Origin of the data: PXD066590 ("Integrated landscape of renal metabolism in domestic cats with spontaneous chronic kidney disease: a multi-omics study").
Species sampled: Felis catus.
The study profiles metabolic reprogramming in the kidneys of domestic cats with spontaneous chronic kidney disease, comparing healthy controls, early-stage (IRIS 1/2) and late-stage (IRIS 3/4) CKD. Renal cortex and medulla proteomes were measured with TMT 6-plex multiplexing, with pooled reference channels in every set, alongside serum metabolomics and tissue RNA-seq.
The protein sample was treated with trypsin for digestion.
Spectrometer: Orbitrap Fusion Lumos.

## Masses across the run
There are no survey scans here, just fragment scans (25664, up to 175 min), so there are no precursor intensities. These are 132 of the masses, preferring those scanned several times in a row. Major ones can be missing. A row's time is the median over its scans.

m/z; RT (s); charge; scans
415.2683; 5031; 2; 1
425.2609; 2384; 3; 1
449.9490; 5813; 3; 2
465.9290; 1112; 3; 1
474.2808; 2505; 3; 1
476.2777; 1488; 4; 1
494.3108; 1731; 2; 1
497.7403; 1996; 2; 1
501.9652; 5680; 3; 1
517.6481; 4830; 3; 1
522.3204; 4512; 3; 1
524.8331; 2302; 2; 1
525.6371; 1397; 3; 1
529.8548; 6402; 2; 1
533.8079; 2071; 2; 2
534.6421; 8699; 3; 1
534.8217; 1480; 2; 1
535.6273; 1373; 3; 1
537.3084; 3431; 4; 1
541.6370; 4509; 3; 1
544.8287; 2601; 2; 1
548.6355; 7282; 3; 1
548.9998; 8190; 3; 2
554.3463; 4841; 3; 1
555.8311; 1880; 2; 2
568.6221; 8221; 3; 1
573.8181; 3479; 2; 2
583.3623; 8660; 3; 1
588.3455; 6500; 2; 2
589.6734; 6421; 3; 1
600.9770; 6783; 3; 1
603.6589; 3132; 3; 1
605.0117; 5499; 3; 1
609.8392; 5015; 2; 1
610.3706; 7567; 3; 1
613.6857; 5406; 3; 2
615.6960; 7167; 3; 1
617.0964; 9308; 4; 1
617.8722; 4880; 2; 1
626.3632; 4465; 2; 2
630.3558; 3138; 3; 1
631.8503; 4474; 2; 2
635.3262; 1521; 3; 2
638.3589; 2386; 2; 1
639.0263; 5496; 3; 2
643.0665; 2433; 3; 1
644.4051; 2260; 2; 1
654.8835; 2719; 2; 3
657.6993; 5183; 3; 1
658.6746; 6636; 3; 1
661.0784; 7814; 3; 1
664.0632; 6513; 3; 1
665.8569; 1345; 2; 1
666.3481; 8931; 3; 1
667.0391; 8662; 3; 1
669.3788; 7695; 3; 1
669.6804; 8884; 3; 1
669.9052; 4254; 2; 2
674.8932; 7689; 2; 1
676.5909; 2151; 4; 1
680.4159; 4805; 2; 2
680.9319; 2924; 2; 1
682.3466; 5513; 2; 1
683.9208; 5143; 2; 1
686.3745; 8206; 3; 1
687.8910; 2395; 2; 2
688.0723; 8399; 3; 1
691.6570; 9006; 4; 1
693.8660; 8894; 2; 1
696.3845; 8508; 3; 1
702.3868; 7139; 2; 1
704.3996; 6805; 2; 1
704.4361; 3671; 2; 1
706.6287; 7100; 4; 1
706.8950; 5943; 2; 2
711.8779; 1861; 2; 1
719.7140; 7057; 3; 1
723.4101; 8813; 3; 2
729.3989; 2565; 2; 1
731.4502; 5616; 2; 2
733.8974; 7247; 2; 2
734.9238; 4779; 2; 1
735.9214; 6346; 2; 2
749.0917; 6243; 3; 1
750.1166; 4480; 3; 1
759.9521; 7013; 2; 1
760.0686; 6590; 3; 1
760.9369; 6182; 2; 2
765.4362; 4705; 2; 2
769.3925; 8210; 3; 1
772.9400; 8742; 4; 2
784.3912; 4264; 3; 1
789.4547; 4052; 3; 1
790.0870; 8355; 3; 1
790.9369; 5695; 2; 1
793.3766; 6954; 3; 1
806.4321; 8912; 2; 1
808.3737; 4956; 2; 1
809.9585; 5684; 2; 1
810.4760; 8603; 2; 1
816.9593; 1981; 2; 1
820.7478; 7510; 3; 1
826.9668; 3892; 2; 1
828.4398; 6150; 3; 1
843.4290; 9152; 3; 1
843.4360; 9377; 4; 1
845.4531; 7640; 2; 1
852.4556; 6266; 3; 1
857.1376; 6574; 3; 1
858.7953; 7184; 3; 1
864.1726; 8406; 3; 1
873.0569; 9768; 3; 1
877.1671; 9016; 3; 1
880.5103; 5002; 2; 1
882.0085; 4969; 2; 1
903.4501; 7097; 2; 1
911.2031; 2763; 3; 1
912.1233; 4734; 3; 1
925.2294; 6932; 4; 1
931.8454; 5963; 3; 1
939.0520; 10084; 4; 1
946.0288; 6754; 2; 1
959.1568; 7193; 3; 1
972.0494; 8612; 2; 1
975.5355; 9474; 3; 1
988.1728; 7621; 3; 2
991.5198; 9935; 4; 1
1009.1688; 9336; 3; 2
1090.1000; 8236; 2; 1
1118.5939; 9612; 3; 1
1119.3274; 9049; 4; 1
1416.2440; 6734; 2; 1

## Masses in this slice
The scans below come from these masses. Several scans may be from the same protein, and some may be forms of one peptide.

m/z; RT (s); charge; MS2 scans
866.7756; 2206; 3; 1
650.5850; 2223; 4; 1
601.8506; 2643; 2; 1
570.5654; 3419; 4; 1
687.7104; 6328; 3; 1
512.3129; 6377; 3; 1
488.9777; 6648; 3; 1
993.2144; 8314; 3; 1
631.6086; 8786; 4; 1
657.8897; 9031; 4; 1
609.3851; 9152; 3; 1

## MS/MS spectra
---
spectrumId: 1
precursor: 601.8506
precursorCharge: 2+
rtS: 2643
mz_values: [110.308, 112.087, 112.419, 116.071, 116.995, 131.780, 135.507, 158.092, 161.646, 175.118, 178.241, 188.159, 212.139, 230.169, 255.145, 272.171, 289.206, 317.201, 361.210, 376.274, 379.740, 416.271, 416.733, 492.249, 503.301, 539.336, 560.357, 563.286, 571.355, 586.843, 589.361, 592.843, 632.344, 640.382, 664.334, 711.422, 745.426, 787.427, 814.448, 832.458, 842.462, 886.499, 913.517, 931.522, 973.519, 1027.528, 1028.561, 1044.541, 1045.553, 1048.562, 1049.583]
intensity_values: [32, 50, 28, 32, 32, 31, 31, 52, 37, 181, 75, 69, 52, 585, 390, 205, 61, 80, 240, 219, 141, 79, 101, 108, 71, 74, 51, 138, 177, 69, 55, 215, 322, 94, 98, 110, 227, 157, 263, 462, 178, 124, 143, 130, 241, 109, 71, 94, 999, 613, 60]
Candidate peptides: {"[TMT6plex]-SVSELSVPR": 0.99}
Source protein: Solute carrier family 25 member 20 (SLC25A20, A0ABI8AT07)
Annotated peaks: 175.118 [y1], 272.171 [y2], 571.355 [y5], 787.427 [y7], 886.499 [y8], 317.201 [b1], 416.271 [b2], 503.301 [b3], 632.344 [b4], 745.426 [b5], 832.458 [b6], 931.522 [b7], 158.092 [y1-NH3], 255.145 [y2-NH3], 814.448 [b6-H2O], 913.517 [b7-H2O], 289.206 [a1], 592.843 [precursor-H2O²⁺], 112.087 [imm(R-NH3)], 230.169 [cleaved tag]

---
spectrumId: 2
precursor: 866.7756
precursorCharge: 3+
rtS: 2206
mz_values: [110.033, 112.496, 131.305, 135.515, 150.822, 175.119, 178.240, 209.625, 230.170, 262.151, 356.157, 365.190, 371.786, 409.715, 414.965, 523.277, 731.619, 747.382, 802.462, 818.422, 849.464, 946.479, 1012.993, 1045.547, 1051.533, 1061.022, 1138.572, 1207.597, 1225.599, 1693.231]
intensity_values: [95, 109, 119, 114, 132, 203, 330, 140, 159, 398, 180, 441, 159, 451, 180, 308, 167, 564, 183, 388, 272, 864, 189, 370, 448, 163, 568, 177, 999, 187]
Candidate peptides: {"[TMT6plex]-ASASGSGAQVGGTISSGSSASSVTVTR": 0.90}
Source protein: Lamin A/C (LMNA, A0ABI7X8J7)
Annotated peaks: 175.119 [y1], 1051.533 [y11], 1138.572 [y12], 1225.599 [y13], 747.382 [b7], 818.422 [b8], 946.479 [b9], 1045.547 [b10], 1207.597 [y13-H2O], 230.170 [cleaved tag]

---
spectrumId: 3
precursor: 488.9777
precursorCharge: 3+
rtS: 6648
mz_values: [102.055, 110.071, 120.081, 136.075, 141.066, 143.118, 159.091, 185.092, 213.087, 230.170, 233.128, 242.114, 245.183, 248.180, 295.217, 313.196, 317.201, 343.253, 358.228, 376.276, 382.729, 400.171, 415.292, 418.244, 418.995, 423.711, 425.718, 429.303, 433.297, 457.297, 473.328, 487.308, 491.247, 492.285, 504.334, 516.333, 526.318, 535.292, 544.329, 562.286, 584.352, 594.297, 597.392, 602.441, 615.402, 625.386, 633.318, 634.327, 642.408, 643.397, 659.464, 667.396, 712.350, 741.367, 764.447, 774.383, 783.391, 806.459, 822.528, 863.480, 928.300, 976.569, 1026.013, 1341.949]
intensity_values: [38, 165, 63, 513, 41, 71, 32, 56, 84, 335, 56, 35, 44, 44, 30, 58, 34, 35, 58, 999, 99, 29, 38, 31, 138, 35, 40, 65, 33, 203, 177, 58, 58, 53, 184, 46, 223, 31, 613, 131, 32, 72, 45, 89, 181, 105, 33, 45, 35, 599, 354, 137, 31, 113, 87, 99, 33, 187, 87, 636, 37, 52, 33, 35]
Candidate peptides: {"[TMT6plex]-AGVSVYGIIK[TMT6plex]": 0.99}
Source protein: Carboxymethylenebutenolidase homolog (CMBL, A0ABI7ZC23)
Annotated peaks: 376.276 [y1], 245.183 [y2²⁺], 602.441 [y3], 659.464 [y4], 822.528 [y5], 358.228 [b2], 457.297 [b3], 544.329 [b4], 643.397 [b5], 806.459 [b6], 863.480 [b7], 976.569 [b8], 526.318 [b4-H2O], 625.386 [b5-H2O], 429.303 [a3], 516.333 [a4], 615.402 [a5], 136.075 [imm(Y)], 230.170 [cleaved tag]

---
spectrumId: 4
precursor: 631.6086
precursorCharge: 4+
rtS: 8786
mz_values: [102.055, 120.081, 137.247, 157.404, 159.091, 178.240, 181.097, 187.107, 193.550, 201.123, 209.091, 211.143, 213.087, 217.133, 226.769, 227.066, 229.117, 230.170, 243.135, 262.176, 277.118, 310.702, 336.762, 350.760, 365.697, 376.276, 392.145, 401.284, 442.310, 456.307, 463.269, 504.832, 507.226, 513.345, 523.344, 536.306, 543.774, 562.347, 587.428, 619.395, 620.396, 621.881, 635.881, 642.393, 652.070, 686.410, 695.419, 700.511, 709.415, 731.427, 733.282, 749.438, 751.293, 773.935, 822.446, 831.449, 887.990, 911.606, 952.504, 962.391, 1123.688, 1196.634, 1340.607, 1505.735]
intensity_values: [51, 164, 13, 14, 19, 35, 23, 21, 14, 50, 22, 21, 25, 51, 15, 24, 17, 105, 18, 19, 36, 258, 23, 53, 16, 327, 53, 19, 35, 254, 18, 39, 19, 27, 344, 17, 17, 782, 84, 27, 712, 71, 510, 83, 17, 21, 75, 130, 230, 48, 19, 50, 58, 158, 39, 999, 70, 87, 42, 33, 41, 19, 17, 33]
Candidate peptides: {"[TMT6plex]-K[TMT6plex]IPNPDFFEDLEPFK[TMT6plex]": 0.99}
Source protein: Calnexin (CANX, A0ABI7ZKC6)
Annotated peaks: 376.276 [y1], 523.344 [y2], 262.176 [y2²⁺], 620.396 [y3], 310.702 [y3²⁺], 749.438 [y4], 587.428 [b1], 700.511 [b2], 350.760 [b2²⁺], 911.606 [b4], 456.307 [b4²⁺], 504.832 [b5²⁺], 1123.688 [b6], 562.347 [b6²⁺], 635.881 [b7²⁺], 709.415 [b8²⁺], 773.935 [b9²⁺], 831.449 [b10²⁺], 887.990 [b11²⁺], 952.504 [b12²⁺], 731.427 [y4-H2O], 822.446 [b10-H2O²⁺], 201.123 [int DL-CO], 211.143 [int IP], 213.087 [int PD], 229.117 [int DL], 243.135 [int LE], 277.118 [int FE], 392.145 [int FED], 507.226 [int PDFF], 751.293 [int PDFFED], 102.055 [imm(E)], 120.081 [imm(F)], 230.170 [cleaved tag]

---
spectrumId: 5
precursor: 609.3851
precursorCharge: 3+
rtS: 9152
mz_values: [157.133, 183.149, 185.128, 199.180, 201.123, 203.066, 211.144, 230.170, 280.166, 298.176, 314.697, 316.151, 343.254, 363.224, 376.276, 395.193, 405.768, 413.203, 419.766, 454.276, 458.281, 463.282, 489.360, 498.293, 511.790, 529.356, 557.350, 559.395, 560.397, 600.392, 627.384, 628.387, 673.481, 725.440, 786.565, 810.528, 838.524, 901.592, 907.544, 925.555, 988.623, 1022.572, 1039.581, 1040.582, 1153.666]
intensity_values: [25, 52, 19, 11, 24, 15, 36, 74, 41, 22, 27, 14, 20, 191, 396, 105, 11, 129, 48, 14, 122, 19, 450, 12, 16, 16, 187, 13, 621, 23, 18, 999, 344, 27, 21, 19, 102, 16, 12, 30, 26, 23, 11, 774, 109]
Candidate peptides: {"[TMT6plex]-LDVAPISDIIAIK[TMT6plex]": 0.99}
Source protein: Electron transfer flavoprotein subunit alpha, mitochondrial (ETFA, A0ABI7Y222)
Annotated peaks: 376.276 [y1], 489.360 [y2], 560.397 [y3], 673.481 [y4], 786.565 [y5], 901.592 [y6], 988.623 [y7], 343.254 [b1], 458.281 [b2], 557.350 [b3], 628.387 [b4], 725.440 [b5], 838.524 [b6], 925.555 [b7], 1040.582 [b8], 1153.666 [b9], 907.544 [b7-H2O], 1022.572 [b8-H2O], 529.356 [a3], 600.392 [a4], 810.528 [a6], 157.133 [int IA-CO], 183.149 [int PI-CO], 185.128 [int IA], 201.123 [int IS], 203.066 [int SD], 211.144 [int PI], 280.166 [int PIS-H2O], 298.176 [int PIS], 316.151 [int ISD], 413.203 [int PISD], 230.170 [cleaved tag]

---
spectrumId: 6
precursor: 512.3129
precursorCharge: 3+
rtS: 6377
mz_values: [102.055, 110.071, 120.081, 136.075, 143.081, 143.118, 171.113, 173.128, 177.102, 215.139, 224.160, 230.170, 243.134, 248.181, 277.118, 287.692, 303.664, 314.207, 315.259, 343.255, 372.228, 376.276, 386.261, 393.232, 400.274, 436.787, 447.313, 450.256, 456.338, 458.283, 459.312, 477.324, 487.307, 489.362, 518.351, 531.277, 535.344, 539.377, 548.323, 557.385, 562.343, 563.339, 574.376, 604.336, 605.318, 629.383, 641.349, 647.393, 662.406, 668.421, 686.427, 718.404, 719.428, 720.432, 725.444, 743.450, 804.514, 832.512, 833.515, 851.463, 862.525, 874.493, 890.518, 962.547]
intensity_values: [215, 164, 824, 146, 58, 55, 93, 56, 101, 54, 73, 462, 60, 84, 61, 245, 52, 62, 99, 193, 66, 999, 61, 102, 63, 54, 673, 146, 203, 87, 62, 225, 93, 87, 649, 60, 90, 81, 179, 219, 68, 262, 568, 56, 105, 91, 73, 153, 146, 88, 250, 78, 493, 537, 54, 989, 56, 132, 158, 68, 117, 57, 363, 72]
Candidate peptides: {"[TMT6plex]-YGIVGLEPTK[TMT6plex]": 0.99}
Source protein: B30.2/SPRY domain-containing protein (SPRYD4, A0ABI7XBX6)
Annotated peaks: 376.276 [y1], 477.324 [y2], 574.376 [y3], 287.692 [y3²⁺], 393.232 [b1], 450.256 [b2], 563.339 [b3], 662.406 [b4], 719.428 [b5], 832.512 [b6], 459.312 [y2-H2O], 535.344 [a3], 804.514 [a6], 102.055 [imm(E)], 136.075 [imm(Y)], 230.170 [cleaved tag]
Probably co-isolated: [TMT6plex]-IITEGFEAAK[TMT6plex]/3 at m/z 512.97, with 447.313 [y2], 456.338 [b2], 518.351 [y3], 557.385 [b3], 647.393 [y4], 686.427 [b4], 743.450 [b5], 890.518 [b6]

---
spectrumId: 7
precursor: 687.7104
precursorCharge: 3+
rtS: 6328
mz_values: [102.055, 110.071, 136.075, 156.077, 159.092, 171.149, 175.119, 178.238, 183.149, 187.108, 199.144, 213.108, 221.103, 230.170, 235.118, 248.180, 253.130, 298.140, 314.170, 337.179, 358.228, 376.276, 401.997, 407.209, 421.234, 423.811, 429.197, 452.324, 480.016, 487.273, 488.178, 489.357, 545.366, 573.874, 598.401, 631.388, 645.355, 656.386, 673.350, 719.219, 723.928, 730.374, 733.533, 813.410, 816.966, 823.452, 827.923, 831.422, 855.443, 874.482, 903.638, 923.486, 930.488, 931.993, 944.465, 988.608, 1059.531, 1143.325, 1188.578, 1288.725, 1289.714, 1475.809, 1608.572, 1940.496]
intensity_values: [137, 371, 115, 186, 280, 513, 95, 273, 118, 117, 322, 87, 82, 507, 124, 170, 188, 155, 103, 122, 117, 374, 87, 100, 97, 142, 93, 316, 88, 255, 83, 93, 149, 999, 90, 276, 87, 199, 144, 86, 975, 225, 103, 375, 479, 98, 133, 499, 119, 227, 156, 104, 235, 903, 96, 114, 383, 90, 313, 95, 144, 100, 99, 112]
Candidate peptides: {"VVDDWANDGWGLK[TMT6plex]K[TMT6plex]": 0.99}
Source protein: Calnexin (CANX, A0ABI7ZKC6)
Annotated peaks: 376.276 [y1], 733.533 [y2], 423.811 [y3²⁺], 903.638 [y4], 452.324 [y4²⁺], 545.366 [y5²⁺], 573.874 [y6²⁺], 631.388 [y7²⁺], 723.928 [y9²⁺], 816.966 [y10²⁺], 874.482 [y11²⁺], 931.993 [y12²⁺], 199.144 [b2], 314.170 [b3], 429.197 [b4], 923.486 [y12-NH3²⁺], 171.149 [a2], 488.178 [int DDWA], 159.092 [imm(W)], 230.170 [cleaved tag]

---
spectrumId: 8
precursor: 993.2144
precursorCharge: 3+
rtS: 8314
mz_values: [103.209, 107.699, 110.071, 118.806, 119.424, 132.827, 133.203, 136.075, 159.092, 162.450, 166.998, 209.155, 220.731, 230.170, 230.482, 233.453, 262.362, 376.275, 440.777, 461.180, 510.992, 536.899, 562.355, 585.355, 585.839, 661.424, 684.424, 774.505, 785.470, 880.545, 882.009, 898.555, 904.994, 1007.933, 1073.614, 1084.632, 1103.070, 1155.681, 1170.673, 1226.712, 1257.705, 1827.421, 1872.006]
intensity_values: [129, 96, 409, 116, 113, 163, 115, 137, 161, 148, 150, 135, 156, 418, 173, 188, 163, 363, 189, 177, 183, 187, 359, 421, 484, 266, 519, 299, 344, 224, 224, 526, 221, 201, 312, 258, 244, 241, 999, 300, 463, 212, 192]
Candidate peptides: {"[TMT6plex]-AGQVVTIWAAGAGATHSPPSDLVWK[TMT6plex]": 0.99}
Source protein: Lamin A/C (LMNA, A0ABI7X8J7)
Annotated peaks: 376.275 [y1], 562.355 [y2], 661.424 [y3], 774.505 [y4], 1073.614 [y7], 1170.673 [y8], 585.839 [y8²⁺], 1257.705 [y9], 585.355 [b4], 684.424 [b5], 785.470 [b6], 898.555 [b7], 1084.632 [b8], 1155.681 [b9], 1226.712 [b10], 880.545 [b7-H2O], 110.071 [imm(H)], 159.092 [imm(W)], 230.170 [cleaved tag]

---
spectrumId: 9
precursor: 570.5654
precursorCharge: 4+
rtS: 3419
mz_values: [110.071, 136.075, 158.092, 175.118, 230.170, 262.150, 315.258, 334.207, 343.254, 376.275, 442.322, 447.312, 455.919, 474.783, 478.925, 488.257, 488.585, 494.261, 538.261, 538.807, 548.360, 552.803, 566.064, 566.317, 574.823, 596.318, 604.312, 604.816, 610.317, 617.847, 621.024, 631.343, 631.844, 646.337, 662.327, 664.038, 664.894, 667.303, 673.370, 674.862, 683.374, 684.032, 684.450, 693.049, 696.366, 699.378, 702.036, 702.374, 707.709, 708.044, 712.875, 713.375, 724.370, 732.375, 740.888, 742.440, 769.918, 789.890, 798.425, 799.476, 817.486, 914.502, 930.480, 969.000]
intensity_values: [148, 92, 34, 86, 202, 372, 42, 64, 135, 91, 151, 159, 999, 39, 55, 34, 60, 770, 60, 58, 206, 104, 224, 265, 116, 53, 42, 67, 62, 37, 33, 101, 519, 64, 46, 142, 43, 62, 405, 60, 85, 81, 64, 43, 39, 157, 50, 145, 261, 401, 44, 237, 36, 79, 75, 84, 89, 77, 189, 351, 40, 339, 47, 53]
Candidate peptides: {"[TMT6plex]-LVEIDN[Deamidated]GK[TMT6plex]QREFESR": 0.99}
Source protein: Lamin A/C (LMNA, A0ABI7X8J7)
Annotated peaks: 175.118 [y1], 262.150 [y2], 538.261 [y4], 667.303 [y5], 683.374 [y9²⁺], 455.919 [y9³⁺], 740.888 [y10²⁺], 494.261 [y10³⁺], 969.000 [y14²⁺], 646.337 [y14³⁺], 343.254 [b1], 442.322 [b2], 684.450 [b4], 799.476 [b5], 914.502 [b6], 664.894 [b8²⁺], 673.370 [b13³⁺], 702.374 [b14³⁺], 158.092 [y1-NH3], 674.862 [y9-NH3²⁺], 732.375 [y10-NH3²⁺], 789.890 [y11-NH3²⁺], 315.258 [a1], 566.064 [precursor-H2O⁴⁺], 230.170 [cleaved tag], 566.317 [precursor-H2O⁴⁺ M+1]

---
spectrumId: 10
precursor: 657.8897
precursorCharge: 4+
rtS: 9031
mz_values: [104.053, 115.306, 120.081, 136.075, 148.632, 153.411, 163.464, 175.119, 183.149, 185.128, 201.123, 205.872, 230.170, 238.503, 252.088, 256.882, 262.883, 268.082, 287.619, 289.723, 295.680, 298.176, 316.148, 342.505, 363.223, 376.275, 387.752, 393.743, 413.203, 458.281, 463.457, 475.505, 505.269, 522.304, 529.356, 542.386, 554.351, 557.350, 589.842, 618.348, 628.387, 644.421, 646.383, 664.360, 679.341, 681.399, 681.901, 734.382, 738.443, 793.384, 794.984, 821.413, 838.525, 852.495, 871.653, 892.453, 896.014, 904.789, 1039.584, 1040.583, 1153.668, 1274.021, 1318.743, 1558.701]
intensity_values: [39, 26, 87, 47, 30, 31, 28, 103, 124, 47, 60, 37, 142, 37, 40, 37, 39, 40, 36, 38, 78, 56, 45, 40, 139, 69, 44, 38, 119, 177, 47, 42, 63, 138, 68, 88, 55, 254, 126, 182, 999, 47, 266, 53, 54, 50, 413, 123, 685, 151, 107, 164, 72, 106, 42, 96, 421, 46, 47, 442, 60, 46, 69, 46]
Relative to scan 5, the neutral mass is about 802.40 Da heavier. The peaks in common include that scan's b2, b3, b4, b6, b8 and b9.
Candidate peptides: {"[TMT6plex]-LDVAPISDIIAIK[TMT6plex]SPDTFVR": 0.99}
Source protein: Electron transfer flavoprotein subunit alpha, mitochondrial (ETFA, A0ABI7Y222)
Annotated peaks: 175.119 [y1], 522.304 [y4], 734.382 [y6], 821.413 [y7], 589.842 [y8²⁺], 646.383 [y9²⁺], 681.901 [y10²⁺], 738.443 [y11²⁺], 794.984 [y12²⁺], 852.495 [y13²⁺], 896.014 [y14²⁺], 458.281 [b2], 557.350 [b3], 628.387 [b4], 838.525 [b6], 1040.583 [b8], 1153.668 [b9], 529.356 [a3], 185.128 [int IA], 201.123 [int IS], 298.176 [int PIS], 316.148 [int ISD], 413.203 [int PISD], 542.386 [int AIK[TMT6plex]], 120.081 [imm(F)], 230.170 [cleaved tag]

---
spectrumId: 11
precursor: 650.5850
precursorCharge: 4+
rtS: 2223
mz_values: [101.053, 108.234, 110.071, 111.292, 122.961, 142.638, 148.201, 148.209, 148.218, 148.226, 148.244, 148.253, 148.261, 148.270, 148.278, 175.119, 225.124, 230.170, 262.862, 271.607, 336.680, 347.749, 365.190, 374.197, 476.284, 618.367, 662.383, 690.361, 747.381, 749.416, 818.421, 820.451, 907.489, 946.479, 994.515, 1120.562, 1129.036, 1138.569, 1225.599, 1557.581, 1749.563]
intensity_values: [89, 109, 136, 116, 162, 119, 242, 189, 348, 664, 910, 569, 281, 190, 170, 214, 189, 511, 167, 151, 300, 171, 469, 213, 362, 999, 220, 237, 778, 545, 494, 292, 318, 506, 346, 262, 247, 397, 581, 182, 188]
Candidate peptides: {"[TMT6plex]-ASASGSGAQVGGTISSGSSASSVTVTR isolated at M+1": 0.99}
Source protein: Lamin A/C (LMNA, A0ABI7X8J7)
Annotated peaks: 175.119 [y1], 476.284 [y4], 662.383 [y6], 749.416 [y7], 820.451 [y8], 907.489 [y9], 994.515 [y10], 1138.569 [y12], 1225.599 [y13], 690.361 [b6], 747.381 [b7], 818.421 [b8], 946.479 [b9], 1120.562 [y12-H2O], 230.170 [cleaved tag]

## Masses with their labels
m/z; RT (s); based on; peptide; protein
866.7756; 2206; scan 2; [TMT6plex]-ASASGSGAQVGGTISSGSSASSVTVTR; LMNA
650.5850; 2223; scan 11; [TMT6plex]-ASASGSGAQVGGTISSGSSASSVTVTR isolated at M+1; LMNA
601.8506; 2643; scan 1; [TMT6plex]-SVSELSVPR; SLC25A20
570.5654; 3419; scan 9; [TMT6plex]-LVEIDN[Deamidated]GK[TMT6plex]QREFESR; LMNA
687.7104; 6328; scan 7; VVDDWANDGWGLK[TMT6plex]K[TMT6plex]; CANX
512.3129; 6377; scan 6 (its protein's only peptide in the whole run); [TMT6plex]-YGIVGLEPTK[TMT6plex]; SPRYD4 (rests on one peptide)
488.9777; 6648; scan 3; [TMT6plex]-AGVSVYGIIK[TMT6plex]; CMBL
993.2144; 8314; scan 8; [TMT6plex]-AGQVVTIWAAGAGATHSPPSDLVWK[TMT6plex]; LMNA
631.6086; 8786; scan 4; [TMT6plex]-K[TMT6plex]IPNPDFFEDLEPFK[TMT6plex]; CANX
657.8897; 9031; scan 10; [TMT6plex]-LDVAPISDIIAIK[TMT6plex]SPDTFVR; ETFA
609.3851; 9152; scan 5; [TMT6plex]-LDVAPISDIIAIK[TMT6plex]; ETFA

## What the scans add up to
- Scans 2, 8, 9 and 11: 3 peptides of Lamin A/C (LMNA, A0ABI7X8J7). These scans cover residues 226-240, 491-515 and 568-594 of its 634 residues.
- Scans 4 and 7: 2 peptides of Calnexin (CANX, A0ABI7ZKC6). These scans cover residues 402-416 and 447-460 of its 553 residues.
- Scans 5 and 10: 2 peptides of Electron transfer flavoprotein subunit alpha, mitochondrial (ETFA, A0ABI7Y222). These scans cover residues 212-231 of its 418 residues.